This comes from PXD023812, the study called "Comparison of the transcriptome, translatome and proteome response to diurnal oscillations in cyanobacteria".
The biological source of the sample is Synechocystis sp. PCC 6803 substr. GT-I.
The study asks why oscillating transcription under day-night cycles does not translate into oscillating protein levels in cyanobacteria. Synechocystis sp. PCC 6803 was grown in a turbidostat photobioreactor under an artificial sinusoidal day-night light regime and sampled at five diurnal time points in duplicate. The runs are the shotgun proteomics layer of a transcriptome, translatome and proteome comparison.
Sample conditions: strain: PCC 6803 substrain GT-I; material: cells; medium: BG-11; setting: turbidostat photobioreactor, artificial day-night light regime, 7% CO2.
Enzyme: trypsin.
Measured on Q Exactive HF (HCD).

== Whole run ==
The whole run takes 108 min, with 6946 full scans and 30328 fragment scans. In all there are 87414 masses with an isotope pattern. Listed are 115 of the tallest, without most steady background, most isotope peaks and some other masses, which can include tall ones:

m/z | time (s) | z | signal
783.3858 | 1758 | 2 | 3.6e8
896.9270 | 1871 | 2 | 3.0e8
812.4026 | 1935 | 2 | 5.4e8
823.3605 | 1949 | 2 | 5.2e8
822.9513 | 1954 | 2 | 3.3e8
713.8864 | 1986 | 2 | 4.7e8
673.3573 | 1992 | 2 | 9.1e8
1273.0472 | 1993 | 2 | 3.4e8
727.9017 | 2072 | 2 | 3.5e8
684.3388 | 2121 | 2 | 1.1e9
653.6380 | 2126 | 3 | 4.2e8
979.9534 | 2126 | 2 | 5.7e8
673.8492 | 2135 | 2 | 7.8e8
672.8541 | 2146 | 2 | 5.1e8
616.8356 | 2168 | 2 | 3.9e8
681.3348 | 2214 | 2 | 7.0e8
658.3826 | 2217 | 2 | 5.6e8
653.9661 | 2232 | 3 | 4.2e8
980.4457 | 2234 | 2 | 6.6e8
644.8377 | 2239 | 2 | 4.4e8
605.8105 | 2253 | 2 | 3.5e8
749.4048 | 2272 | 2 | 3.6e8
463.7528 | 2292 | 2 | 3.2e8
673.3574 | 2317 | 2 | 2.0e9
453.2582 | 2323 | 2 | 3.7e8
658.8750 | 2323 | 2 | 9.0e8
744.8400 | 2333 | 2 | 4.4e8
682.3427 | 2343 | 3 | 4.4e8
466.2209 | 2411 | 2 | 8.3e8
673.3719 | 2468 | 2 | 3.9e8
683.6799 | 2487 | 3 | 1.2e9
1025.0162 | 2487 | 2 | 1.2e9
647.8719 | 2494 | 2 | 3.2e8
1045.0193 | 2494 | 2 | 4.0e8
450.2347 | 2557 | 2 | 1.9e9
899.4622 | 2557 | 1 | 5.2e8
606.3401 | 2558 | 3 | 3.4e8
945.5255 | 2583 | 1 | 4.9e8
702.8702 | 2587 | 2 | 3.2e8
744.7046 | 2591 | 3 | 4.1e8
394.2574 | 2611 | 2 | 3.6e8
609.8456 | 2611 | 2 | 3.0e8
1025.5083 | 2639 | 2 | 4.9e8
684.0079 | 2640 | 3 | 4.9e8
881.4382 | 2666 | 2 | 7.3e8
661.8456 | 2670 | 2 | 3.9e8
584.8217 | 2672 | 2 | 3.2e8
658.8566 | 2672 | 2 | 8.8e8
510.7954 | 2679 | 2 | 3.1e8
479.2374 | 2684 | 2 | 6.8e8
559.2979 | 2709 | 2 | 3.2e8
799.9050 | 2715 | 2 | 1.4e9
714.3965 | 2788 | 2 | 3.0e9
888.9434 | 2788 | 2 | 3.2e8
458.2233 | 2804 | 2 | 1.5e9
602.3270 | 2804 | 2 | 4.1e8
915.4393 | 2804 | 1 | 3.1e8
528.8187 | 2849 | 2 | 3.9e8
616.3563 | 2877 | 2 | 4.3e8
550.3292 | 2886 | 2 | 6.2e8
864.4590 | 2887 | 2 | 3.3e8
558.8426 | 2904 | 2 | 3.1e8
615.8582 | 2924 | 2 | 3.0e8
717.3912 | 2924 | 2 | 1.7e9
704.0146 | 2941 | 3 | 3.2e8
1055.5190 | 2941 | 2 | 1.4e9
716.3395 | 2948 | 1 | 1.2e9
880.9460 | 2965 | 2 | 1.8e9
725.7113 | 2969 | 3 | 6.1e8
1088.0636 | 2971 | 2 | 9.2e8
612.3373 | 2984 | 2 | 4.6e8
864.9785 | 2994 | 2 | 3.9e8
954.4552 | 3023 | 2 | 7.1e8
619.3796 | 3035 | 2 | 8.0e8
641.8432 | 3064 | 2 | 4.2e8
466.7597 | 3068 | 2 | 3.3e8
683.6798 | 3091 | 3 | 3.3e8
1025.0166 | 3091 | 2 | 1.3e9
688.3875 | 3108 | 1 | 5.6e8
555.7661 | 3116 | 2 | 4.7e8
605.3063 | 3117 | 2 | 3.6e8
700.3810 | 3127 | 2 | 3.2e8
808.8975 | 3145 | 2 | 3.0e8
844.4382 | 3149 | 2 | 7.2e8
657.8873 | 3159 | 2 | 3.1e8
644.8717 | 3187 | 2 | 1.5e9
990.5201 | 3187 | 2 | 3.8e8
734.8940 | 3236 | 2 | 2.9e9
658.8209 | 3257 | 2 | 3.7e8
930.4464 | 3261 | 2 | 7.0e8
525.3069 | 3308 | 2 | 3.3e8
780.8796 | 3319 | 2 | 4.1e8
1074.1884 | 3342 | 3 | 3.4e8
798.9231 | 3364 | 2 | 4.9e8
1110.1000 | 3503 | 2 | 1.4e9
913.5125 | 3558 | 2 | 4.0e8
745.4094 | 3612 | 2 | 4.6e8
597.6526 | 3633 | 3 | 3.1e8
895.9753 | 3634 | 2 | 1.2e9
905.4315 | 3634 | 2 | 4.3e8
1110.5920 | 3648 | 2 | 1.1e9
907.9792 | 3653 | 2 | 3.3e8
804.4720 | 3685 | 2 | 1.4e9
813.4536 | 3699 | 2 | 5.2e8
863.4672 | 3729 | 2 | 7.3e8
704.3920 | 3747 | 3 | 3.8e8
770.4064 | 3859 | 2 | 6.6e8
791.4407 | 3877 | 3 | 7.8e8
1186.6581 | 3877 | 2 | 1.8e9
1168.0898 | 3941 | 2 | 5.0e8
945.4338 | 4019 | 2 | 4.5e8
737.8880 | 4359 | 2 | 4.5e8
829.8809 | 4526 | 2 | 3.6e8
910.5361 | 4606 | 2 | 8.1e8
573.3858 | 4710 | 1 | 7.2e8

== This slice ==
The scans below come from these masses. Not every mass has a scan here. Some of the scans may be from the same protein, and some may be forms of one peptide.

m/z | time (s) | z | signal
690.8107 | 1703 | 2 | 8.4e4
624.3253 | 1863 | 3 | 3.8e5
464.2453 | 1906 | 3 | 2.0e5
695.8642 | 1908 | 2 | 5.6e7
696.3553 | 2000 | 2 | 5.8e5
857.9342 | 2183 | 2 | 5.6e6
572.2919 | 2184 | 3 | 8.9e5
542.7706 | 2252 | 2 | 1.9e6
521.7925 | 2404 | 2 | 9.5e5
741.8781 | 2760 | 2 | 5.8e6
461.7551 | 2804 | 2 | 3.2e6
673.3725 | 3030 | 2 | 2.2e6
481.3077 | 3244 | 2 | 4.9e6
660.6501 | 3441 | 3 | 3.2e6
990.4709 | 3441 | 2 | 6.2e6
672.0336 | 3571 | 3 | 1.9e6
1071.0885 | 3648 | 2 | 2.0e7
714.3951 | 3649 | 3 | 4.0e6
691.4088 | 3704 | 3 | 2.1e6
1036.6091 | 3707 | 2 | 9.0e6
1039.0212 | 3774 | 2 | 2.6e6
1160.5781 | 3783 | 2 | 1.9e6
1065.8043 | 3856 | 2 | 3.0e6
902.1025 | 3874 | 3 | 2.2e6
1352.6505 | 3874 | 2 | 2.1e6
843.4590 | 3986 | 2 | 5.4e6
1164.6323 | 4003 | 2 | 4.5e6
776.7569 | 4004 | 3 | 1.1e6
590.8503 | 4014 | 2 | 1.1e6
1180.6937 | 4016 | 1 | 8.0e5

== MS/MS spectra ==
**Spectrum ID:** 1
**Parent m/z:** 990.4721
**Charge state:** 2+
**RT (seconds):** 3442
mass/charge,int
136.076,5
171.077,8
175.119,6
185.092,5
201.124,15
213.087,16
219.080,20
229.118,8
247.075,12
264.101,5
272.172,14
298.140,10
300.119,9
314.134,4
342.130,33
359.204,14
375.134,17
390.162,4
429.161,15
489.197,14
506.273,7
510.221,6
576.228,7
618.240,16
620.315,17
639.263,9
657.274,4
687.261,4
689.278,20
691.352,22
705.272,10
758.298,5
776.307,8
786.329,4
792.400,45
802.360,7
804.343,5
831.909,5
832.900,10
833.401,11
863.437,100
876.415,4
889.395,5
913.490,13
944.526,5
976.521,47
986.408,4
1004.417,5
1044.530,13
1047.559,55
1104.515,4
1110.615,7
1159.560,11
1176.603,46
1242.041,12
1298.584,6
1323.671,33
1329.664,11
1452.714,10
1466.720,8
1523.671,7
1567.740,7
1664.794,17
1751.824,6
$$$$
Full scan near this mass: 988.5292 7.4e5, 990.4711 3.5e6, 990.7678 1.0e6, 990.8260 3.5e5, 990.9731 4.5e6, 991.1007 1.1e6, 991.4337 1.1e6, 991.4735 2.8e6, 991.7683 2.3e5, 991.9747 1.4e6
Assigned peaks: {"175.119": "y1", "185.092": "int(SP)", "201.124": "a2", "213.087": "int(PD)", "229.118": "b2", "272.172": "y2", "298.140": "b3-H2O", "300.119": "int(SPD)", "342.130": "int(PDE)", "359.204": "y3", "429.161": "int(SPDE)", "489.197": "int(PDEF)", "506.273": "y4", "510.221": "b5-H2O", "618.240": "int(PDEFE)", "620.315": "y5", "639.263": "b6-H2O", "657.274": "b6", "689.278": "int(PDEFEA)", "691.352": "y6", "786.329": "b7-H2O", "792.400": "y7", "804.343": "b7", "832.900": "y15^2", "833.401": "y15^2+i", "863.437": "y8", "876.415": "y16^2", "976.521": "y9", "986.408": "b9-H2O", "1004.417": "b9", "1047.559": "y10", "1176.603": "y11", "1323.671": "y12", "1452.714": "y13", "1567.740": "y14", "1664.794": "y15", "1751.824": "y16"}
Call: EVSPDEFEAIATANFSPR [0.99]
Source protein: GumB protein (gumB, P73198)
Likely co-fragmented peptide: DMQIDC[Carbamidomethyl]TNYAYEHGIDMPEIVNWR (3+), giving b2 247.075, b3 375.134, y7 913.490, y8 1044.530, y9 1159.560, y11 1329.664, y12 1466.720

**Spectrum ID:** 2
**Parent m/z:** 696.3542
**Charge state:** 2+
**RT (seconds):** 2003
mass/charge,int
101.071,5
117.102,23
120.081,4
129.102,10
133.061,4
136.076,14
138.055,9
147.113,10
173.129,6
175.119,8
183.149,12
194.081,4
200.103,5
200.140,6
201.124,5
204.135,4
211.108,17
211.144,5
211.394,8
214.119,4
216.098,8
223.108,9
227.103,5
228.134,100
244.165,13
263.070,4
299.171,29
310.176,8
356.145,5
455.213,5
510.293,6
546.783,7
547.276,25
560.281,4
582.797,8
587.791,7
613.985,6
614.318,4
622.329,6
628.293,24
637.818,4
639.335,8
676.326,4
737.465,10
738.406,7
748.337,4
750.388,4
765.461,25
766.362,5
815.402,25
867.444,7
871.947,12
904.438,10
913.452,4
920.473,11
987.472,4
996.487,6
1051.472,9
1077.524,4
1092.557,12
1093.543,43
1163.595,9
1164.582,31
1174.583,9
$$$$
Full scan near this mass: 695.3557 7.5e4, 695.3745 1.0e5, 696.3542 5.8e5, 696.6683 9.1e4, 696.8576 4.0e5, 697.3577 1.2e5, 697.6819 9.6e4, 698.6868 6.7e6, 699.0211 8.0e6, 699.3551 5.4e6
Assigned peaks: {"101.071": "Q immonium", "129.102": "y1-H2O", "136.076": "Y immonium", "147.113": "y1", "173.129": "int(TV-CO)", "200.103": "int(QA)", "200.140": "a2", "201.124": "int(TV)", "211.108": "b2-NH3", "227.103": "int(PE)", "228.134": "b2", "299.171": "b3", "310.176": "y2", "356.145": "int(PEQ[Deamidated])", "455.213": "int(PEQ[Deamidated]V)", "510.293": "y4", "547.276": "y9^2", "582.797": "y10^2", "637.818": "y11-H2O^2", "639.335": "y5", "738.406": "y6", "867.444": "y7", "996.487": "y8", "1093.543": "y9", "1164.582": "y10"}
Call: VQAPEQ[Deamidated]VETVYK [0.99]
Source protein: Glucose-6-phosphate isomerase (pgi, P52983)

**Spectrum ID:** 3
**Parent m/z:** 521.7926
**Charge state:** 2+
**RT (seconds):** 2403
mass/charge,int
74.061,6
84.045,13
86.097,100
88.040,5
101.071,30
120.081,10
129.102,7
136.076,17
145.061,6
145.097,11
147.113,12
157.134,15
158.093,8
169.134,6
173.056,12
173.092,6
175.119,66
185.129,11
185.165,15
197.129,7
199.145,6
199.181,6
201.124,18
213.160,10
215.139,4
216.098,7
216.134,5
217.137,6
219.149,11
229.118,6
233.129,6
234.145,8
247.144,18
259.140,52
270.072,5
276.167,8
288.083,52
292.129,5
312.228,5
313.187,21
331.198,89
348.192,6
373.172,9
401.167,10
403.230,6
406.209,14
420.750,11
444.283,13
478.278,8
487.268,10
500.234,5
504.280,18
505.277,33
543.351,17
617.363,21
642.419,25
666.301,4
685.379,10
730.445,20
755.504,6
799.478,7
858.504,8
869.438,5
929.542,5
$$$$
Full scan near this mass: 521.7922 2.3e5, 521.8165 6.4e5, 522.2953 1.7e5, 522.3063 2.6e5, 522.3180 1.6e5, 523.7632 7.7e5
Assigned peaks: {"86.097": "L/I immonium", "88.040": "a1", "129.102": "y1-H2O", "145.061": "a2", "147.113": "y1", "173.056": "b2", "216.134": "y2-H2O", "234.145": "y2", "270.072": "b3-H2O", "288.083": "b3", "312.228": "int(IVV)", "313.187": "y3-H2O", "331.198": "y3", "373.172": "a4", "401.167": "b4", "444.283": "y4", "500.234": "b5", "543.351": "y5", "642.419": "y6", "755.504": "y7"}
Call: DGDIVVIPSK [0.99]
Source protein: GumB protein (gumB, P73198)

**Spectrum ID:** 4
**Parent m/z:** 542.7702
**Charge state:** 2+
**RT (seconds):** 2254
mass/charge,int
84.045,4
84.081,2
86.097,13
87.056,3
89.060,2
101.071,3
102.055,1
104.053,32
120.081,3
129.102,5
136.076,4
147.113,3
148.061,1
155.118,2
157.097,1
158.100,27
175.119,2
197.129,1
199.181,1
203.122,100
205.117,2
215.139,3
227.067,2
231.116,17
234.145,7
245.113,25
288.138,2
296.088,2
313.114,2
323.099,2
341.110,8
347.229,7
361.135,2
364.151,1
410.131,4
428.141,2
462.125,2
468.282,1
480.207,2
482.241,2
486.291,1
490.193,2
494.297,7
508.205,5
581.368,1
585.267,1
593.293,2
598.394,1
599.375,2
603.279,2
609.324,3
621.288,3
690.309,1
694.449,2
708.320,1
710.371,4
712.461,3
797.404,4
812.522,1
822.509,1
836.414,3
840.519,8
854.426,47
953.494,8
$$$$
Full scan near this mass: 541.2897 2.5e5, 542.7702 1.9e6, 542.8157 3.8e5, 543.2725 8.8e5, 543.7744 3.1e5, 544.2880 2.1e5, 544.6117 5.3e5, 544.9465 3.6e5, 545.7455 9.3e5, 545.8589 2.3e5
Assigned peaks: {"84.081": "K-NH3 immonium", "86.097": "L/I immonium", "104.053": "M immonium", "120.081": "F immonium", "129.102": "y1-H2O", "147.113": "y1", "157.097": "int(VG)", "203.122": "a2", "231.116": "b2", "234.145": "y2", "288.138": "b3", "347.229": "y3", "361.135": "int(GSTD)", "364.151": "int(TDF)", "494.297": "y4", "609.324": "y5", "710.371": "y6", "797.404": "y7", "836.414": "y8-H2O", "854.426": "y8", "953.494": "y9"}
Call: MVGSTDFLSK [0.99]
Source protein: PatA subfamily (sll0038, Q55448)

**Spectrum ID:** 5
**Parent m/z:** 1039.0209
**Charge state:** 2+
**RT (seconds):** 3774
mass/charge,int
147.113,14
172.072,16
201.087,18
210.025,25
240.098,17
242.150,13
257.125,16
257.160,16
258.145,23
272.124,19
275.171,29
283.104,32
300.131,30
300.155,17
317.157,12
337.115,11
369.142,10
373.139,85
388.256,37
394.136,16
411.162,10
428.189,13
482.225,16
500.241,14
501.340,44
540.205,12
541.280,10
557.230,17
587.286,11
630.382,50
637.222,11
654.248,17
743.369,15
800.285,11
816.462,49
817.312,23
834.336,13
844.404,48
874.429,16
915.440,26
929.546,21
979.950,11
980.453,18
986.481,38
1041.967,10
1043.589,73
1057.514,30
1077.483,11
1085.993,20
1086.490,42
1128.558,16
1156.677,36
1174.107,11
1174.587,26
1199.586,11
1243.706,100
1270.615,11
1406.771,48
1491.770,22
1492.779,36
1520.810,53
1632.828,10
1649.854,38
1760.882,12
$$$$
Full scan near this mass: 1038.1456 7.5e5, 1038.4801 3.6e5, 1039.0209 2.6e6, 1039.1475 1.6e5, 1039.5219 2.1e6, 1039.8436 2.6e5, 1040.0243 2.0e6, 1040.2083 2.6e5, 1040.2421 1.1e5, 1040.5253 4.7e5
Assigned peaks: {"147.113": "y1", "172.072": "b2", "257.125": "int(QQ)", "257.160": "y2-H2O", "258.145": "y2-NH3", "275.171": "y2", "283.104": "b3-NH3", "300.131": "b3", "388.256": "y3", "411.162": "b4-NH3", "428.189": "b4", "501.340": "y4", "540.205": "b5-NH3", "557.230": "b5", "630.382": "y5", "654.248": "b6-NH3", "816.462": "y6", "817.312": "b7-NH3", "834.336": "b7", "929.546": "y7", "1043.589": "y8", "1156.677": "y9", "1243.706": "y10", "1406.771": "y11", "1520.810": "y12", "1632.828": "y13-NH3", "1649.854": "y13", "1760.882": "y14-NH3"}
Call: GNQQENYSINLWELLQK [0.99]
Source protein: GumB protein (gumB, P73198)
Likely co-fragmented peptide: QIEEAFGVSAAAPVGGMVMAAAAAAPAEAAEEK (3+), giving b2 242.150, y8 844.404, b8 874.429, y9 915.440, y10 986.481, y11 1057.514, y12 1128.558, y13 1199.586

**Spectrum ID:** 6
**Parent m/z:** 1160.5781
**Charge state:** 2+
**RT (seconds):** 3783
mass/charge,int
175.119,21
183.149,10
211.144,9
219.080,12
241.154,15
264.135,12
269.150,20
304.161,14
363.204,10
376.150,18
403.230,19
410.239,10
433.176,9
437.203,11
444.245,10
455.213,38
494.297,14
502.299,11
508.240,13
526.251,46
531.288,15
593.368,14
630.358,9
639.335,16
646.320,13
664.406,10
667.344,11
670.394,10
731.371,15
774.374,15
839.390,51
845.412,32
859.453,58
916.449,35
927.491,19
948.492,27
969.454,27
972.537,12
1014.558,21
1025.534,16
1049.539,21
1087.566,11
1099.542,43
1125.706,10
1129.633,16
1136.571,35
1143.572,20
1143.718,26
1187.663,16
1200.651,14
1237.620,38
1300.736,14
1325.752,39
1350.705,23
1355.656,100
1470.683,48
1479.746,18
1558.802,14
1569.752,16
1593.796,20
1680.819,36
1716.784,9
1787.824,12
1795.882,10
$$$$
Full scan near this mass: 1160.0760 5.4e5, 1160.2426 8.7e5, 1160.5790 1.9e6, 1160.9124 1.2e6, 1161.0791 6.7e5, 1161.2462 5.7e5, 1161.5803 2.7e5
Assigned peaks: none made
Call: not identified

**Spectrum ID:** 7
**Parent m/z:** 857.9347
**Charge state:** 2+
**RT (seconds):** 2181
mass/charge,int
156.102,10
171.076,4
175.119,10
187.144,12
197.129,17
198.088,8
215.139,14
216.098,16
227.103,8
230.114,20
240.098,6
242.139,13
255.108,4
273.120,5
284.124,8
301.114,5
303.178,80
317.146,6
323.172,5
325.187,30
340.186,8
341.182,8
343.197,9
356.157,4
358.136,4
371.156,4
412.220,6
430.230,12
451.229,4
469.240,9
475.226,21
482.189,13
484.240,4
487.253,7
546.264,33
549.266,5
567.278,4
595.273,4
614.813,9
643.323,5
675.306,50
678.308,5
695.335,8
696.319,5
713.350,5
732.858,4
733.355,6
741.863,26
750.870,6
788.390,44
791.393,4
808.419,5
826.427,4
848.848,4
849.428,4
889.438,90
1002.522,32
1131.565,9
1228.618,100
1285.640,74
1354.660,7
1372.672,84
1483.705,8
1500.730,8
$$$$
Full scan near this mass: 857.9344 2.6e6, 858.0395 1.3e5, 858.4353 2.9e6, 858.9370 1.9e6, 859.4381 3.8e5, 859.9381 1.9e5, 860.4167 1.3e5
Assigned peaks: {"175.119": "y1", "187.144": "a2", "197.129": "b2-H2O", "198.088": "int(QS-H2O)", "215.139": "b2", "216.098": "int(QS)", "227.103": "int(PE)", "230.114": "int(TQ)", "255.108": "int(QSG-H2O)", "273.120": "int(QSG)", "284.124": "int(GPE)", "301.114": "int(GDQ)", "303.178": "y2", "317.146": "int(TQS)", "325.187": "b3-H2O", "340.186": "int(PEL)", "343.197": "b3", "371.156": "int(SGPE)", "412.220": "b4-H2O", "430.230": "b4", "469.240": "b5-H2O", "475.226": "y4", "487.253": "b5", "546.264": "y5", "567.278": "b6-NH3", "614.813": "y11^2", "643.323": "y12^2", "675.306": "y6", "695.335": "b7-H2O", "696.319": "b7-NH3", "713.350": "b7", "741.863": "y14-H2O^2", "750.870": "y14^2", "788.390": "y7", "808.419": "b8-H2O", "826.427": "b8", "849.428": "prec-NH3^2", "889.438": "y8", "1002.522": "y9", "1131.565": "y10", "1228.618": "y11", "1285.640": "y12", "1354.660": "y13-H2O", "1372.672": "y13", "1483.705": "y14-NH3", "1500.730": "y14"}
Call: LTQSGPELTIEAGDQR [0.99]
Source protein: Slr1794 protein (slr1794, P72799)

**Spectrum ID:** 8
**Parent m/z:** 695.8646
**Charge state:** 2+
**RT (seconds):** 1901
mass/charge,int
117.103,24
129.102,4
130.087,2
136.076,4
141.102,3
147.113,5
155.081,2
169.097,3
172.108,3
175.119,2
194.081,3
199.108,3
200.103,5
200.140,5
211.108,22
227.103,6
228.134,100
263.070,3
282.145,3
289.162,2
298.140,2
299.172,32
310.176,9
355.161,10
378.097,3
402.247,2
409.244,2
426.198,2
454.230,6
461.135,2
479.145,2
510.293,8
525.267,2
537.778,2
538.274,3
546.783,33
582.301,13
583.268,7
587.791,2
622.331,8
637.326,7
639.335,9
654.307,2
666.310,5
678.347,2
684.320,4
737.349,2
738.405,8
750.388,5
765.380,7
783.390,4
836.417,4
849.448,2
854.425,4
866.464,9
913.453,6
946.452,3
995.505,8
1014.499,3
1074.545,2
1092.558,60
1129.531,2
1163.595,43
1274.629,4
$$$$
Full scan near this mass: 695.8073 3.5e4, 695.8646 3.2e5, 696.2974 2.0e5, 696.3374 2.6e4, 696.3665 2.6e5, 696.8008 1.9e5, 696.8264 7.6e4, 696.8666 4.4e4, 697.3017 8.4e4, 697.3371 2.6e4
Against scan 2, this peptide measures about 0.98 Da lighter. Recurring here: scan 2's b2, b3, y1, y2, y4, y5 and y6. Shifted by that mass, divided by the ion's charge: scan 2's y7 to 866.464, y8 to 995.505, y9 to 1092.558, y9^2 to 546.783, y10 to 1163.595.
Assigned peaks: {"129.102": "y1-H2O", "130.087": "y1-NH3", "136.076": "Y immonium", "141.102": "int(AP-CO)", "147.113": "y1", "169.097": "int(AP)", "172.108": "int(QA-CO)", "199.108": "int(PE-CO)", "200.103": "int(QA)", "200.140": "a2", "211.108": "b2-NH3", "227.103": "int(PE)", "228.134": "b2", "282.145": "b3-NH3", "298.140": "int(APE)", "299.172": "b3", "310.176": "y2", "355.161": "int(PEQ)", "409.244": "y3", "426.198": "int(QAPE)", "454.230": "int(PEQV)", "510.293": "y4", "525.267": "b5", "537.778": "y9-H2O^2", "538.274": "y9-NH3^2", "546.783": "y9^2", "582.301": "y10^2", "637.326": "y11-H2O^2", "639.335": "y5", "684.320": "int(PEQVET)", "738.405": "y6", "866.464": "y7", "995.505": "y8", "1074.545": "y9-H2O", "1092.558": "y9", "1163.595": "y10", "1274.629": "y11-NH3"}
Call: VQAPEQVETVYK [0.99]
Source protein: Glucose-6-phosphate isomerase (pgi, P52983)

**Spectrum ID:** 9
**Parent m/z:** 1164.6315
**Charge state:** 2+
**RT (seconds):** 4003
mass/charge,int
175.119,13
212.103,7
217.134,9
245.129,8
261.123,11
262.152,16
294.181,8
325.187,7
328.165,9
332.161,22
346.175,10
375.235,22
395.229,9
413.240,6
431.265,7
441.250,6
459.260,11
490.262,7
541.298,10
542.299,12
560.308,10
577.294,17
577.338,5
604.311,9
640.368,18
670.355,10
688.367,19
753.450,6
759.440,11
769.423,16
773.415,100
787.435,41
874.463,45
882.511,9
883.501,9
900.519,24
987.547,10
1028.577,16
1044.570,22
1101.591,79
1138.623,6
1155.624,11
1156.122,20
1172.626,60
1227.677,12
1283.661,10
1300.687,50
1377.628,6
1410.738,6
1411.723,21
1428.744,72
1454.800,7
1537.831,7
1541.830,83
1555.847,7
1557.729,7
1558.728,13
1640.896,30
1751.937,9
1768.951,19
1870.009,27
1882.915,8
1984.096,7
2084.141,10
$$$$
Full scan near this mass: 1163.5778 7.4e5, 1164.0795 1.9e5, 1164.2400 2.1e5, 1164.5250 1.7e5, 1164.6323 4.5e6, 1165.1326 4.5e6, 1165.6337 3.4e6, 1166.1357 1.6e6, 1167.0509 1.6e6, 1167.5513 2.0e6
Assigned peaks: {"175.119": "y1", "217.134": "a2", "245.129": "b2", "262.152": "y2", "328.165": "b3-H2O", "346.175": "b3", "375.235": "y3", "413.240": "int(PTLT)", "431.265": "a4", "441.250": "b4-H2O", "459.260": "b4", "490.262": "y4", "541.298": "int(PTLTQ)", "542.299": "b5-H2O", "560.308": "b5", "577.294": "y5", "640.368": "int(PTLTQV)", "670.355": "b6-H2O", "688.367": "b6", "759.440": "a7", "769.423": "b7-H2O", "773.415": "y7", "787.435": "b7", "874.463": "y8", "882.511": "b8-H2O", "900.519": "b8", "987.547": "y9", "1028.577": "b9", "1044.570": "y10", "1101.591": "y11", "1138.623": "b10-H2O", "1155.624": "prec-H2O^2", "1156.122": "prec-NH3^2", "1172.626": "y12", "1227.677": "b11", "1283.661": "y13-NH3", "1300.687": "y13", "1410.738": "y14-H2O", "1411.723": "y14-NH3", "1428.744": "y14", "1454.800": "b14", "1537.831": "b15-H2O", "1541.830": "y15", "1555.847": "b15", "1640.896": "y16", "1768.951": "y17", "1870.009": "y18", "2084.141": "y20"}
Call: FPTLTQVIQQAGGLTPVSDISR [0.99]
Source protein: GumB protein (gumB, P73198)

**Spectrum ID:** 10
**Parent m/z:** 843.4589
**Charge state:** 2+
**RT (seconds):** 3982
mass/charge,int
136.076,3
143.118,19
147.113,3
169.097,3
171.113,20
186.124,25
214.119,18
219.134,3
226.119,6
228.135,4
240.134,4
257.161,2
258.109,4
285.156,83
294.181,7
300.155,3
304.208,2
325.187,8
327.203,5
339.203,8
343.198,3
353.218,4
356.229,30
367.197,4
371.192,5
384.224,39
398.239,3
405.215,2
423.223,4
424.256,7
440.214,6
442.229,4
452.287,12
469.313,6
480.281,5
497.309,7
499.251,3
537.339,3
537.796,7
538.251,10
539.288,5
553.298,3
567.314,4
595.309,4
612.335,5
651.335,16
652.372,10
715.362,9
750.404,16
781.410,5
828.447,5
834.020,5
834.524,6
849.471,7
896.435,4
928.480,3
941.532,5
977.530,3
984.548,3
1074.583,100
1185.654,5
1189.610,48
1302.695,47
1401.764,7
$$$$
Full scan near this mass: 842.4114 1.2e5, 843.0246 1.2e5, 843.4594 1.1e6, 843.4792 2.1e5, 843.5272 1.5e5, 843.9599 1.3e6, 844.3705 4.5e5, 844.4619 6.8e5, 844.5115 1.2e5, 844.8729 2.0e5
Assigned peaks: {"143.118": "a2", "147.113": "y1", "171.113": "b2", "186.124": "int(NV-CO)", "214.119": "int(NV)", "226.119": "int(PQ)", "228.135": "int(LN)", "257.161": "a3", "285.156": "b3", "294.181": "y2", "325.187": "int(PQV)", "327.203": "int(LNV)", "356.229": "a4", "367.197": "b4-NH3", "384.224": "b4", "405.215": "y3-H2O", "423.223": "y3", "424.256": "int(PQVV)", "440.214": "int(DPQV)", "442.229": "int(NVLD)", "469.313": "a5", "480.281": "b5-NH3", "497.309": "b5", "537.339": "int(PQVVL)", "537.796": "y9^2", "538.251": "y4", "595.309": "y10^2", "612.335": "b6", "651.335": "y5", "750.404": "y6", "849.471": "y7", "977.530": "y8", "1074.583": "y9", "1189.610": "y10", "1302.695": "y11", "1401.764": "y12"}
Call: GLNVLDPQVVLDEFK [0.99]
Source protein: Slr0013 protein (slr0013, Q55671)

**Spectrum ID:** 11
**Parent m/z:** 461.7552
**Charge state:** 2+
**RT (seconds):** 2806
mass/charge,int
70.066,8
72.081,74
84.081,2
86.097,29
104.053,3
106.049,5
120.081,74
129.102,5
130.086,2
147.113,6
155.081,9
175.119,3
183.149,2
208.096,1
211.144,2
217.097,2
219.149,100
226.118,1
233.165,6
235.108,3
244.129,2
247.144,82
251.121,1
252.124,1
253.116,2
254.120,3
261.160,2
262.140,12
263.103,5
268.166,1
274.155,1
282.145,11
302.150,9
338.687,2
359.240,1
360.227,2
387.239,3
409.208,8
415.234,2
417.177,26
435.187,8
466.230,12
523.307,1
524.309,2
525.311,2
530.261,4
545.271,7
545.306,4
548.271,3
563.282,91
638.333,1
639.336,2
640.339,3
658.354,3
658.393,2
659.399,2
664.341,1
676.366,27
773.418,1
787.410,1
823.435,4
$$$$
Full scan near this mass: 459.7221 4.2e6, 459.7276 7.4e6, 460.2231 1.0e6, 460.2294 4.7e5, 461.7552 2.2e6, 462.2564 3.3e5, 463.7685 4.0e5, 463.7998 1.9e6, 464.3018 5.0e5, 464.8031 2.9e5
Assigned peaks: {"70.066": "P immonium", "72.081": "V immonium", "84.081": "K-NH3 immonium", "86.097": "L/I immonium", "120.081": "F immonium", "129.102": "y1-H2O", "130.086": "y1-NH3", "147.113": "y1", "155.081": "int(PG)", "183.149": "int(LP-CO)", "211.144": "int(LP)", "219.149": "a2", "233.165": "int(FL-CO)", "235.108": "int(FD-CO)", "244.129": "y2-H2O", "247.144": "b2", "261.160": "int(FL)", "262.140": "y2", "263.103": "int(FD)", "268.166": "int(LPG)", "282.145": "y5^2", "302.150": "int(PGF)", "338.687": "y6^2", "360.227": "b3", "409.208": "y3", "415.234": "int(FLPG)", "417.177": "int(PGFD)", "466.230": "y4", "545.271": "y5-H2O", "563.282": "y5", "658.354": "y6-H2O", "676.366": "y6", "823.435": "y7"}
Call: VFLPGFDK [0.99]
Source protein: Slr1794 protein (slr1794, P72799)

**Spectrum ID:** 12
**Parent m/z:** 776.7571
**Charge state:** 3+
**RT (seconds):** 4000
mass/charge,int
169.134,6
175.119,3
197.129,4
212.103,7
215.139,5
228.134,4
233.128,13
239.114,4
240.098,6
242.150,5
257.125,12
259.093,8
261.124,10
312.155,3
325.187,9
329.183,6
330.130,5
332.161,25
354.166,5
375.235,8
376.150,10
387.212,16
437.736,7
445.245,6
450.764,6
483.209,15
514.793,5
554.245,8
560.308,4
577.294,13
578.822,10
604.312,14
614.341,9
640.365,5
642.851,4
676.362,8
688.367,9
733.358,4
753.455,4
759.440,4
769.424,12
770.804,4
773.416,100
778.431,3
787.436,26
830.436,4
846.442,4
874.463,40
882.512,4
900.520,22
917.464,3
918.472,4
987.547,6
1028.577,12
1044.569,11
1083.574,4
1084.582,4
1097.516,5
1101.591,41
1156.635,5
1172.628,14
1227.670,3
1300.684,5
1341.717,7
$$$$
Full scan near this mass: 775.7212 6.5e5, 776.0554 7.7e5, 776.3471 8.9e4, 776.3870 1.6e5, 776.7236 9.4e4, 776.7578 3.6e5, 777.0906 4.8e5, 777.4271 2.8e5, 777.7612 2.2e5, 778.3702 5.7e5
Same neutral mass as scan 9, at another charge and at about the same time. Shared peaks include scan 9's y5, y7, y8, y9, y10, y11, y12 and y13.
Assigned peaks: {"169.134": "int(PV-CO)", "175.119": "y1", "197.129": "int(PV)", "215.139": "int(TL)", "228.134": "int(QV)", "242.150": "int(IQ)", "257.125": "int(QQ)", "329.183": "int(TQV)", "375.235": "y3", "387.212": "y7^2", "437.736": "y8^2", "560.308": "b5", "577.294": "y5", "640.365": "int(PTLTQV)", "676.362": "y6", "688.367": "b6", "759.440": "a7", "769.424": "b7-H2O", "773.416": "y7", "787.436": "b7", "874.463": "y8", "882.512": "b8-H2O", "900.520": "b8", "987.547": "y9", "1028.577": "b9", "1044.569": "y10", "1083.574": "y11-H2O", "1084.582": "y11-H2O+i", "1101.591": "y11", "1156.635": "b10", "1172.628": "y12", "1227.670": "b11", "1300.684": "y13", "1341.717": "b13"}
Call: FPTLTQVIQQAGGLTPVSDISR [0.98]
Source protein: GumB protein (gumB, P73198)

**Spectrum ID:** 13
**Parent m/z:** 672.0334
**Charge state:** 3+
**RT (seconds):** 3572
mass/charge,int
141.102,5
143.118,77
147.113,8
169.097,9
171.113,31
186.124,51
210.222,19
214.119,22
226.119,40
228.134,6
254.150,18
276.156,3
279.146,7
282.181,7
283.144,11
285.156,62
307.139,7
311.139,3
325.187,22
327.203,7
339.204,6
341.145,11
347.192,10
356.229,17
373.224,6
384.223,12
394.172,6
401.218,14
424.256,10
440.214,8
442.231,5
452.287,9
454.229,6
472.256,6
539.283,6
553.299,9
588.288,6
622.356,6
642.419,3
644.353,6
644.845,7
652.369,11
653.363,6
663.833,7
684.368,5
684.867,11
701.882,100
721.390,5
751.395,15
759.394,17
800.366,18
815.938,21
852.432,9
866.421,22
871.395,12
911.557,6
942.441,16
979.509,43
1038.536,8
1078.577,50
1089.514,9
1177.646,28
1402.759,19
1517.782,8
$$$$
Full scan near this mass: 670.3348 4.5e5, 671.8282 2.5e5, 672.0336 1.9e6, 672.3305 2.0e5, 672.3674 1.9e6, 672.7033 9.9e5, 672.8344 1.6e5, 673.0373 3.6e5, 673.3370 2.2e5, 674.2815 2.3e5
Relative to scan 10, this peptide measures about 328.18 Da heavier. The peaks in common include that scan's b2, b3, b4 and y1. Moved by the same mass: that scan's y2 to 622.356 (y5 here), y3 to 751.395 (y6 here), y4 to 866.421 (y7 here), y5 to 979.509 (y8 here), y6 to 1078.577 (y9 here).
Assigned peaks: {"143.118": "a2", "147.113": "y1", "171.113": "b2", "186.124": "int(NV-CO)", "214.119": "int(NV)", "226.119": "int(PQ)", "228.134": "int(LN)", "276.156": "y2", "285.156": "b3", "325.187": "int(PQV)", "327.203": "int(LNV)", "341.145": "int(DPQ)", "347.192": "y3", "356.229": "a4", "384.223": "b4", "424.256": "int(PQVV)", "440.214": "int(DPQV)", "442.231": "int(NVLD)", "454.229": "int(LDPQ)", "622.356": "y5", "644.353": "y11-H2O^2", "644.845": "y11-NH3^2", "652.369": "int(PQVVLD)", "701.882": "y12^2", "751.395": "y6", "759.394": "y13^2", "815.938": "y14^2", "866.421": "y7", "979.509": "y8", "1078.577": "y9", "1177.646": "y10", "1402.759": "y12", "1517.782": "y13"}
Call: GLNVLDPQVVLDEFKAEK [0.99]
Source protein: Slr0013 protein (slr0013, Q55671)

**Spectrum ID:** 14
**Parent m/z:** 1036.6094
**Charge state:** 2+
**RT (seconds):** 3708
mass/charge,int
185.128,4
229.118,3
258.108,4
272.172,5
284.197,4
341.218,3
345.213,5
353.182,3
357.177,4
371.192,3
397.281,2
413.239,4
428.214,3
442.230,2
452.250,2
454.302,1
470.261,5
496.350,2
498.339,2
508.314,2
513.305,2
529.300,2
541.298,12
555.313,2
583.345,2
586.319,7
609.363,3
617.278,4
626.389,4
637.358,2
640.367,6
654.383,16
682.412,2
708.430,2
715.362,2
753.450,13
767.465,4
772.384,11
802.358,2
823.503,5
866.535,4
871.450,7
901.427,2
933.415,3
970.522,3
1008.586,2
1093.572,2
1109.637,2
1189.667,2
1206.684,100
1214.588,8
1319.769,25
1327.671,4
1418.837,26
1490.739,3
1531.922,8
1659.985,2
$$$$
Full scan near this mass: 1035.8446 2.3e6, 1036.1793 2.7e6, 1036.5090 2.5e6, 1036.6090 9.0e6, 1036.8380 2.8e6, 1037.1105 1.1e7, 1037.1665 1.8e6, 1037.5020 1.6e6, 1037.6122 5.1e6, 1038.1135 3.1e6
Assigned peaks: {"185.128": "b2", "229.118": "int(VE)", "258.108": "int(EQ)", "272.172": "y2", "284.197": "b3", "341.218": "int(QIV)", "353.182": "int(EQI-H2O)", "357.177": "int(VEQ)", "371.192": "int(EQI)", "413.239": "b4", "428.214": "int(AVEQ)", "454.302": "int(QIVI)", "470.261": "int(VEQI)", "498.339": "y4", "513.305": "a5", "541.298": "b5", "626.389": "a6", "637.358": "b6-NH3", "654.383": "b6", "753.450": "b7", "823.503": "y7", "866.535": "b8", "1008.586": "y9", "1109.637": "y10", "1189.667": "y11-NH3", "1206.684": "y11", "1319.769": "y12", "1418.837": "y13", "1531.922": "y14", "1659.985": "y15"}
Call: LAVEQIVIPTGQPVELLPR [0.99]
Source protein: Ycf45 protein (ycf45, P72964)

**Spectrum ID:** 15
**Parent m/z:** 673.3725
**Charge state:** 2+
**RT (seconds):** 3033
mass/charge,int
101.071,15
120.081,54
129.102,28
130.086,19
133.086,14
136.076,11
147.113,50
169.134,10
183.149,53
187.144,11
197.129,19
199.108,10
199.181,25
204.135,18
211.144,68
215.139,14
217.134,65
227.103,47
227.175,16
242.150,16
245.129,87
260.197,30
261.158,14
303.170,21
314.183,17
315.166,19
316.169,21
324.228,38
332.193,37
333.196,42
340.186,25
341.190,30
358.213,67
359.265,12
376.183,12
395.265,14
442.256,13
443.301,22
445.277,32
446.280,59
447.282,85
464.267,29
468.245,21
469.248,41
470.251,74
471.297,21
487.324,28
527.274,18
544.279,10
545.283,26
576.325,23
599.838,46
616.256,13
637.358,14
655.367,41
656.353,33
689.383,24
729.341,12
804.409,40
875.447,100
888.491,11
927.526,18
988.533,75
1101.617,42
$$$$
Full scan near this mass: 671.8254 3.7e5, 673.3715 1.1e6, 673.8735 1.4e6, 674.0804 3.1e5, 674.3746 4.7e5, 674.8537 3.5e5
Assigned peaks: {"120.081": "F immonium", "129.102": "y1-H2O", "130.086": "y1-NH3", "147.113": "y1", "217.134": "a2", "245.129": "b2", "260.197": "y2", "324.228": "int(PLL)", "358.213": "b3", "359.265": "y3", "395.265": "int(PLLA)", "443.301": "a4", "471.297": "b4", "487.324": "y5", "599.838": "y12^2", "689.383": "y7", "804.409": "y8", "875.447": "y9", "988.533": "y10", "1101.617": "y11"}
Call: FPLLADSDGAVIK [0.99]
Source protein: thioredoxin-dependent peroxiredoxin (bcp, P72719)

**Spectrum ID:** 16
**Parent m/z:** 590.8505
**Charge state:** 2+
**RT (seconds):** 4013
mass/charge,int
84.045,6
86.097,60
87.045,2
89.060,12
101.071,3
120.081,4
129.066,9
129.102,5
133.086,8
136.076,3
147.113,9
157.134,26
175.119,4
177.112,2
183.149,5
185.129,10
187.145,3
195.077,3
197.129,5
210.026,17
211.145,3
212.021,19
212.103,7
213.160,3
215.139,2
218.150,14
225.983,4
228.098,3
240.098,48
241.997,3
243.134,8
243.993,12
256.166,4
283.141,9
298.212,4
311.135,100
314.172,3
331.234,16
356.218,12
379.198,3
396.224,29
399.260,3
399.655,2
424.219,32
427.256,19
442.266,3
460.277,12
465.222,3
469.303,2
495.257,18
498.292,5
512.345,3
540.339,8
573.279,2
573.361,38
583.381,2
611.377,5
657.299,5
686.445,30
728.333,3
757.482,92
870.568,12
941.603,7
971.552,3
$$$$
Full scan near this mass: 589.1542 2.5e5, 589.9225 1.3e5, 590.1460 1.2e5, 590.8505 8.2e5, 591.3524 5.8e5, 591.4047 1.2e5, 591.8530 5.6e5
Assigned peaks: {"84.045": "a1", "86.097": "L/I immonium", "101.071": "Q immonium", "129.102": "y1-H2O", "147.113": "y1", "157.134": "int(AI-CO)", "185.129": "int(AI)", "212.103": "a2", "215.139": "int(LE-CO)", "218.150": "y2", "240.098": "b2", "243.134": "int(LE)", "256.166": "int(AIA)", "283.141": "a3", "298.212": "int(IAI)", "311.135": "b3", "314.172": "int(ELA)", "331.234": "y3", "356.218": "int(ILE)", "396.224": "a4", "424.219": "b4", "427.256": "int(AILE)", "442.266": "y4-H2O", "460.277": "y4", "469.303": "int(ILEL)", "495.257": "b5", "573.361": "y5", "686.445": "y6", "757.482": "y7", "870.568": "y8", "941.603": "y9"}
Call: [Gln->pyro-Glu]-QQAIAILELAK [0.99]
Source protein: Ssl8008 protein (ssl8008, Q6ZE84)

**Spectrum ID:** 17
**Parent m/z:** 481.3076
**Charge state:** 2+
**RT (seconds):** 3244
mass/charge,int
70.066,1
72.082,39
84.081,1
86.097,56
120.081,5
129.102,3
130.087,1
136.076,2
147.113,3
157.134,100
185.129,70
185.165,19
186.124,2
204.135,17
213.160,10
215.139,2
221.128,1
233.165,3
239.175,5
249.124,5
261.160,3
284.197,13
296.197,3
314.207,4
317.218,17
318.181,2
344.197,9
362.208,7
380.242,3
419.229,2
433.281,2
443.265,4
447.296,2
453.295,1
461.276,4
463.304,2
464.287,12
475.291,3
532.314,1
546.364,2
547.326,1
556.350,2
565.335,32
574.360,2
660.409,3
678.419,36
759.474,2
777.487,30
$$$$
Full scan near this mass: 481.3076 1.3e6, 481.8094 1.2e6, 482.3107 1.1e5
Assigned peaks: {"72.082": "V immonium", "84.081": "K-NH3 immonium", "86.097": "L/I immonium", "120.081": "F immonium", "129.102": "y1-H2O", "130.087": "y1-NH3", "147.113": "y1", "157.134": "a2", "185.129": "b2", "185.165": "int(LV-CO)", "186.124": "y2-H2O", "204.135": "y2", "213.160": "int(LV)", "215.139": "int(LT)", "221.128": "int(TF-CO)", "233.165": "int(FL-CO)", "249.124": "int(TF)", "261.160": "int(FL)", "284.197": "b3", "296.197": "int(VLT-H2O)", "314.207": "int(VLT)", "317.218": "y3", "318.181": "int(FLG)", "344.197": "int(LTF-H2O)", "362.208": "int(LTF)", "380.242": "y7-H2O^2", "419.229": "int(TFLG)", "461.276": "int(VLTF)", "464.287": "y4", "475.291": "int(LTFL)", "547.326": "y5-H2O", "565.335": "y5", "660.409": "y6-H2O", "678.419": "y6", "759.474": "y7-H2O", "777.487": "y7"}
Call: ALVLTFLGK [0.99]
Source protein: Slr1794 protein (slr1794, P72799)

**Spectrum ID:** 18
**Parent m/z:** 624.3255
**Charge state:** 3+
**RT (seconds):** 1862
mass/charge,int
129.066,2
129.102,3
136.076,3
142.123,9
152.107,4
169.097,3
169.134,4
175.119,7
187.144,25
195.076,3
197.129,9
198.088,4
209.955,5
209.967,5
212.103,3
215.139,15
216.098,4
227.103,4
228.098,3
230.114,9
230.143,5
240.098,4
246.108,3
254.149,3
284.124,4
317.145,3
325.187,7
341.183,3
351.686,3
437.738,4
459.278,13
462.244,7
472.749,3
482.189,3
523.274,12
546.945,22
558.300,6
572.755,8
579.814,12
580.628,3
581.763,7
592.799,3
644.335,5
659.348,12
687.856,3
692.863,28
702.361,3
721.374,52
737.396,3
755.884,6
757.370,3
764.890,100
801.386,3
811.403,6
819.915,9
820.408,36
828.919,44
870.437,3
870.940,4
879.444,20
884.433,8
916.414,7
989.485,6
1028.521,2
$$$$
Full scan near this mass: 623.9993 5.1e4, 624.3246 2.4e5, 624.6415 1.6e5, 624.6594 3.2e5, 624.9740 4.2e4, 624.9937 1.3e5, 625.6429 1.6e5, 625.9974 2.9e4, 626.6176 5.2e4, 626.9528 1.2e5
Compared with scan 7, this peptide measures about 156.10 Da heavier. Recurring here: that scan's b2 and y1. Moved by the same mass, divided by the ion's charge: scan 7's y2 to 459.278 (y3 here), y5 to 702.361 (y6 here), y11^2 to 692.863 (y12^2 here), y12^2 to 721.374 (y13^2 here), y14^2 to 828.919 (y15^2 here).
Assigned peaks: {"129.066": "int(AG)", "175.119": "y1", "187.144": "a2", "197.129": "b2-H2O", "198.088": "int(QS-H2O)", "212.103": "int(TQ-H2O)", "215.139": "b2", "216.098": "int(QS)", "227.103": "int(PE)", "230.114": "int(TQ)", "230.143": "y3^2", "284.124": "int(GPE)", "317.145": "int(TQS)", "325.187": "b3-H2O", "351.686": "y6^2", "459.278": "y3", "472.749": "y8^2", "523.274": "y9^2", "579.814": "y10^2", "644.335": "y11^2", "692.863": "y12^2", "702.361": "y6", "721.374": "y13^2", "755.884": "y14-H2O^2", "764.890": "y14^2", "819.915": "y15-H2O^2", "820.408": "y15-NH3^2", "828.919": "y15^2", "870.437": "y16-H2O^2", "870.940": "y16-H2O^2+i", "879.444": "y16^2", "1028.521": "y9-NH3"}
Call: LTQSGPELTIEAGDQRR [0.99]
Source protein: Slr1794 protein (slr1794, P72799)

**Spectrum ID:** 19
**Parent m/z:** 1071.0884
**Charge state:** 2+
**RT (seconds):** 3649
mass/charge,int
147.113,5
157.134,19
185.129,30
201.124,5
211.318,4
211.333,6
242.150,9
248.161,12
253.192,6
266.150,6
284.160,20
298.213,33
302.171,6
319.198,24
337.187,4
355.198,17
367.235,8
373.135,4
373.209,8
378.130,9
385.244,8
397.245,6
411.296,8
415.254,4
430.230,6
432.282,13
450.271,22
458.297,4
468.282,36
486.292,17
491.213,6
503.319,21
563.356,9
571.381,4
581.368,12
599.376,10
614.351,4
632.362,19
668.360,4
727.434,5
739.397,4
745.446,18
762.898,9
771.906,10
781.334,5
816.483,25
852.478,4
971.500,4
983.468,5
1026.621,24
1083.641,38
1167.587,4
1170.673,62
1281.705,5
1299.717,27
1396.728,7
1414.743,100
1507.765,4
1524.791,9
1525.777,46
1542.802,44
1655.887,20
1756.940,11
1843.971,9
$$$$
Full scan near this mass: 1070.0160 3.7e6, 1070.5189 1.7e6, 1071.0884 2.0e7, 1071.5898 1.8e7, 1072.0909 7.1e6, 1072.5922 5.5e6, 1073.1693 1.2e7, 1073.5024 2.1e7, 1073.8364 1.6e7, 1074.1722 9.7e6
Assigned peaks: {"147.113": "y1", "157.134": "a2", "185.129": "b2", "201.124": "int(LS)", "242.150": "int(LQ)", "248.161": "y2", "298.213": "b3", "302.171": "y3-NH3", "319.198": "y3", "355.198": "int(SGPI)", "367.235": "b4-H2O", "373.135": "int(QN[Deamidated]E)", "385.244": "b4", "415.254": "y4-NH3", "430.230": "int(STLQ)", "432.282": "y4", "458.297": "a5", "468.282": "b5-H2O", "486.292": "b5", "503.319": "y5", "571.381": "a6", "581.368": "b6-H2O", "599.376": "b6", "614.351": "y6-H2O", "632.362": "y6", "727.434": "b7", "745.446": "y7", "762.898": "y15-H2O^2", "771.906": "y15^2", "816.483": "y8", "971.500": "b9", "1026.621": "y10", "1083.641": "y11", "1170.673": "y12", "1281.705": "y13-H2O", "1299.717": "y13", "1396.728": "b14", "1414.743": "y14", "1524.791": "y15-H2O", "1525.777": "y15-NH3", "1542.802": "y15", "1655.887": "y16", "1756.940": "y17", "1843.971": "y18"}
Call: AILSTLQN[Deamidated]ESGPIALEALATK [0.99]
Source protein: Glucose-6-phosphate isomerase (pgi, P52983)

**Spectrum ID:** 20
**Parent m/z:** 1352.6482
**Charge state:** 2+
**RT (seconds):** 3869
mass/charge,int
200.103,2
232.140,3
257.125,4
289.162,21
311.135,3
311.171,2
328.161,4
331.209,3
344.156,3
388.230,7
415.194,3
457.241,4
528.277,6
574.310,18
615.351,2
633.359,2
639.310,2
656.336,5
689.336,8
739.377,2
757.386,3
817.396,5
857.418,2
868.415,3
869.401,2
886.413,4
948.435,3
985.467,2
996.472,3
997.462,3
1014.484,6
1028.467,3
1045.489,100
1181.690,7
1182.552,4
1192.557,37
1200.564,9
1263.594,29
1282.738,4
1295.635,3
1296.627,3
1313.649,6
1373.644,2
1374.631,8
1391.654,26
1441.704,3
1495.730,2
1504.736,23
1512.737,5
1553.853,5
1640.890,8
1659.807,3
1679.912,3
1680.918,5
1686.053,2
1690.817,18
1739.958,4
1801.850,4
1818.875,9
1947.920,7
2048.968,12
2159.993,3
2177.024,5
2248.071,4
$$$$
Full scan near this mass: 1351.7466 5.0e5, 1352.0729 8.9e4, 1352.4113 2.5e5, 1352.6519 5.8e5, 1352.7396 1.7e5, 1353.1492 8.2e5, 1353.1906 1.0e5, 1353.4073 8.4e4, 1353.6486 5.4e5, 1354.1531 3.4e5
Assigned peaks: {"200.103": "int(QA)", "232.140": "y2", "257.125": "int(QQ)", "289.162": "y3", "311.171": "b3-H2O", "328.161": "int(QQA)", "344.156": "int(SQQ)", "388.230": "y4", "415.194": "int(SQQA)", "457.241": "b4", "528.277": "b5", "574.310": "y5", "639.310": "b6-NH3", "656.336": "b6", "689.336": "y6", "739.377": "b7-H2O", "757.386": "b7", "817.396": "y7", "868.415": "b8-H2O", "869.401": "b8-NH3", "948.435": "y8", "996.472": "b9-H2O", "997.462": "b9-NH3", "1014.484": "b9", "1028.467": "y9-NH3", "1045.489": "y9", "1182.552": "b10-H2O", "1192.557": "y10", "1200.564": "b10", "1263.594": "y11", "1295.635": "b11-H2O", "1296.627": "b11-NH3", "1313.649": "b11", "1373.644": "y12-H2O", "1374.631": "y12-NH3", "1391.654": "y12", "1441.704": "b12", "1495.730": "b13-NH3", "1504.736": "y13", "1512.737": "b13", "1659.807": "b14", "1690.817": "y14", "1801.850": "y15-NH3", "1818.875": "y15", "1947.920": "y16", "2048.968": "y17", "2159.993": "y18-NH3", "2177.024": "y18", "2248.071": "y19"}
Call: LSQQAQTEQWLQAFPMQDWVGGR [0.99]
Source protein: Glucose-6-phosphate isomerase (pgi, P52983)

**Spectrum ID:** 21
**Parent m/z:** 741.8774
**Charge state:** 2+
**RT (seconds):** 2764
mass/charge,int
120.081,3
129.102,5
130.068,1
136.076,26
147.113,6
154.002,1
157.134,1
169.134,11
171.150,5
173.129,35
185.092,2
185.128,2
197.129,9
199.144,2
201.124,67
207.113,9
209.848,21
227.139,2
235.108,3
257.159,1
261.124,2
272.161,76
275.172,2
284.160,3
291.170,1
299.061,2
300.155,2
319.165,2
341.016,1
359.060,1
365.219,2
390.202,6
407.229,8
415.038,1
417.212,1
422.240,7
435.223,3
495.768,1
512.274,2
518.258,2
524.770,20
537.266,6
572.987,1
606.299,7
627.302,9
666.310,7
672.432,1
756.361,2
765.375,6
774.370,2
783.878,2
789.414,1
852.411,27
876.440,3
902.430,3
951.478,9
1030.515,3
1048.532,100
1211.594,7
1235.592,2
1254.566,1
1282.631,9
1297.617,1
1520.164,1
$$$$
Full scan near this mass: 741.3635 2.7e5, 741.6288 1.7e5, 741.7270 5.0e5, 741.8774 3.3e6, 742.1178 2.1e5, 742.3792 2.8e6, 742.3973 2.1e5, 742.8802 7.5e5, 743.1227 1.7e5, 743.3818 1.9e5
Assigned peaks: {"120.081": "F immonium", "129.102": "y1-H2O", "136.076": "Y immonium", "147.113": "y1", "157.134": "int(LA-CO)", "169.134": "int(PV-CO)", "173.129": "a2", "185.128": "int(LA)", "197.129": "int(PV)", "201.124": "b2", "207.113": "int(AY-CO)", "235.108": "int(AY)", "257.159": "y2-H2O", "261.124": "int(YP)", "272.161": "b3", "275.172": "y2", "284.160": "int(PVS)", "407.229": "a4", "417.212": "b4-H2O", "422.240": "y3", "435.223": "b4", "512.274": "int(PVSVE)", "524.770": "y9^2", "537.266": "y4", "606.299": "y10^2", "627.302": "int(PVSVED)", "666.310": "y5", "765.375": "y6", "852.411": "y7", "951.478": "y8", "1030.515": "y9-H2O", "1048.532": "y9", "1211.594": "y10", "1282.631": "y11"}
Call: SLAYPVSVEDFQK [0.99]
Source protein: Formamidopyrimidine-DNA glycosylase (mutM, P74290)

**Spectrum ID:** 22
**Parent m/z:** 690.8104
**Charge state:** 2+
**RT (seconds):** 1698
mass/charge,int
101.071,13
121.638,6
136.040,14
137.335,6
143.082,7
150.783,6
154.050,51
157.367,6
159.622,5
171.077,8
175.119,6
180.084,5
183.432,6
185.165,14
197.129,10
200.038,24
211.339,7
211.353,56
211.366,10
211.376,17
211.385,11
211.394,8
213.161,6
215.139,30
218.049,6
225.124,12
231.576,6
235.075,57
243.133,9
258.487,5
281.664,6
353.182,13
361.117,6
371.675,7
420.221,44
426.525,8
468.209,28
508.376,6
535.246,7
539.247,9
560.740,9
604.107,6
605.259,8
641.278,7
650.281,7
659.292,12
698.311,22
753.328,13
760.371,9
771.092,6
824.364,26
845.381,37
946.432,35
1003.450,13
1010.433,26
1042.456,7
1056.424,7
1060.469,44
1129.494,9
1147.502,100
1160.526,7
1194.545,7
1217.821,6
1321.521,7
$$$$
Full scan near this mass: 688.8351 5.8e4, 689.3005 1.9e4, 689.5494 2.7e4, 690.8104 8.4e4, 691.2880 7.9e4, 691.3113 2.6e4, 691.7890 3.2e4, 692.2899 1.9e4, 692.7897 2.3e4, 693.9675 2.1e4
Assigned peaks: {"101.071": "Q immonium", "215.139": "a2", "225.124": "b2-H2O", "243.133": "b2", "353.182": "b3-H2O", "468.209": "b4-H2O", "539.247": "b5-H2O", "560.740": "y10-H2O^2", "605.259": "y5-NH3", "753.328": "y6", "760.371": "y7-CH4SO", "824.364": "y7", "1010.433": "y9"}
Call: ELQDAAMQEAM[Oxidation]K [0.85] or ELQDAAM[Oxidation]QEAMK [0.05]
Source protein: Sll1241 protein (sll1241, P73999)
Likely co-fragmented peptide: SM[Oxidation]SGGTFYDSGTR (2+), giving y1 175.119, b2 235.075, y4 420.221, y5 535.246, y6 698.311, y7 845.381, y8 946.432, y9 1003.450, y10 1060.469, y11 1147.502

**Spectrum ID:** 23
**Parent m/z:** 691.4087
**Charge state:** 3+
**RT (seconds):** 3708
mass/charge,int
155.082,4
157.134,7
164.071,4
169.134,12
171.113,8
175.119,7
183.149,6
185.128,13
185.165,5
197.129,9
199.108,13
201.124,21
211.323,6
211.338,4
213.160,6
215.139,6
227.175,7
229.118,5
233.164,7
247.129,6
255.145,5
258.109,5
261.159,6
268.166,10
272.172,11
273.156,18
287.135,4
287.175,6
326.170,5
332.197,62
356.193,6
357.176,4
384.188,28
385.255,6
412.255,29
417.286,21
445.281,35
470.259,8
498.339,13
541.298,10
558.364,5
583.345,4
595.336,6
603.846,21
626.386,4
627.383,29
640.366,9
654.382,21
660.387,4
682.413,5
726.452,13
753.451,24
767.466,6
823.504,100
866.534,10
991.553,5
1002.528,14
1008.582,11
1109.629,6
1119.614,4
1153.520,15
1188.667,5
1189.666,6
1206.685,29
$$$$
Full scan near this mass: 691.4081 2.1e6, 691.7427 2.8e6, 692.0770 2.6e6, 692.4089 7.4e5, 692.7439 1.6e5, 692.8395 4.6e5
The same neutral mass as scan 14, at another charge and at about the same time. Recurring here: that scan's b7, b8, y2, y4, y7, y9, y10 and y11.
Assigned peaks: {"157.134": "a2", "169.134": "int(PV-CO)", "171.113": "int(AV)", "175.119": "y1", "185.128": "b2", "185.165": "int(IV-CO)", "197.129": "int(PV)", "199.108": "int(PT)", "201.124": "int(VE-CO)", "213.160": "int(IV)", "227.175": "int(LL)", "229.118": "int(VE)", "255.145": "y2-NH3", "258.109": "int(EQ)", "272.172": "y2", "287.135": "int(TGQ)", "326.170": "int(PVE)", "357.176": "int(VEQ)", "384.188": "int(PTGQ)", "385.255": "y3", "412.255": "y7^2", "470.259": "int(VEQI)", "498.339": "y4", "541.298": "b5", "595.336": "y11-NH3^2", "603.846": "y11^2", "626.386": "a6", "627.383": "y5", "654.382": "b6", "660.387": "y12^2", "726.452": "y6", "753.451": "b7", "823.504": "y7", "866.534": "b8", "991.553": "y9-NH3", "1008.582": "y9", "1109.629": "y10", "1188.667": "y11-H2O", "1189.666": "y11-NH3", "1206.685": "y11"}
Call: LAVEQIVIPTGQPVELLPR [0.99]
Source protein: Ycf45 protein (ycf45, P72964)

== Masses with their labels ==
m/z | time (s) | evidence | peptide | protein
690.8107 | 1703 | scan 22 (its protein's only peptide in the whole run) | ELQDAAMQEAM[Oxidation]K (site uncertain) | Sll1241 protein (P73999) (rests on one peptide)
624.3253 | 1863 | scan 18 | LTQSGPELTIEAGDQRR | Slr1794 protein (P72799)
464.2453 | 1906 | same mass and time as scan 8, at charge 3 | VQAPEQVETVYK | pgi
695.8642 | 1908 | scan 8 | VQAPEQVETVYK | pgi
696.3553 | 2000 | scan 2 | VQAPEQ[Deamidated]VETVYK | pgi
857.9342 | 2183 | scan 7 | LTQSGPELTIEAGDQR | Slr1794 protein (P72799)
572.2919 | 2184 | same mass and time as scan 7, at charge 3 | LTQSGPELTIEAGDQR | Slr1794 protein (P72799)
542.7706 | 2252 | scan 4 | MVGSTDFLSK | PatA subfamily (Q55448)
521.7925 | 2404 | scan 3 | DGDIVVIPSK | gumB
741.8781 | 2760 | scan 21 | SLAYPVSVEDFQK | mutM
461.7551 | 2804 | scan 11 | VFLPGFDK | Slr1794 protein (P72799)
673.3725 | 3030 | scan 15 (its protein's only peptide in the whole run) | FPLLADSDGAVIK | bcp (rests on one peptide)
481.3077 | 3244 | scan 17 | ALVLTFLGK | Slr1794 protein (P72799)
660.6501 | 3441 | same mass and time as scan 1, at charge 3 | EVSPDEFEAIATANFSPR | gumB
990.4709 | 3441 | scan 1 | EVSPDEFEAIATANFSPR | gumB
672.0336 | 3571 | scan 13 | GLNVLDPQVVLDEFKAEK | Slr0013 protein (Q55671)
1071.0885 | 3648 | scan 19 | AILSTLQN[Deamidated]ESGPIALEALATK | pgi
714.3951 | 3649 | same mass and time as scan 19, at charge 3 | AILSTLQN[Deamidated]ESGPIALEALATK | pgi
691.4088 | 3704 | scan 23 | LAVEQIVIPTGQPVELLPR | ycf45
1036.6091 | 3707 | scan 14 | LAVEQIVIPTGQPVELLPR | ycf45
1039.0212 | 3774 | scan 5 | GNQQENYSINLWELLQK | gumB
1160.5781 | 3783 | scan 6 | unknown | -
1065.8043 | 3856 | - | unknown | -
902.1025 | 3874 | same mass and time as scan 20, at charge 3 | LSQQAQTEQWLQAFPMQDWVGGR | pgi
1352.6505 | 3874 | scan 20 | LSQQAQTEQWLQAFPMQDWVGGR | pgi
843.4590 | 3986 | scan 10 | GLNVLDPQVVLDEFK | Slr0013 protein (Q55671)
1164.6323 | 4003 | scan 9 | FPTLTQVIQQAGGLTPVSDISR | gumB
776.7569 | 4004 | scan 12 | FPTLTQVIQQAGGLTPVSDISR | gumB
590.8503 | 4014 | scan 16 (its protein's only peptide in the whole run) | [Gln->pyro-Glu]-QQAIAILELAK | Ssl8008 protein (Q6ZE84) (rests on one peptide)
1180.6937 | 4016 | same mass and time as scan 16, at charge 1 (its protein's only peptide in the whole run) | [Gln->pyro-Glu]-QQAIAILELAK | Ssl8008 protein (Q6ZE84) (rests on one peptide)

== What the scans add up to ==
- Scans 1, 3, 5, 9 and 12: 4 peptides of GumB protein (gumB, P73198). These scans cover residues 162-183, 191-207, 218-227 and 368-385 of its 504 residues.
- Scans 2, 8, 19 and 20: 3 peptides of Glucose-6-phosphate isomerase (pgi, P52983). These scans cover residues 218-240 and 469-501 of its 531 residues.
- Scans 7, 11, 17 and 18: 4 peptides of Slr1794 protein (slr1794, P72799). These scans cover residues 2-10, 307-314 and 319-335 of its 362 residues.
- Scans 10 and 13: 2 peptides of Slr0013 protein (slr0013, Q55671). These scans cover residues 60-77 of its 175 residues.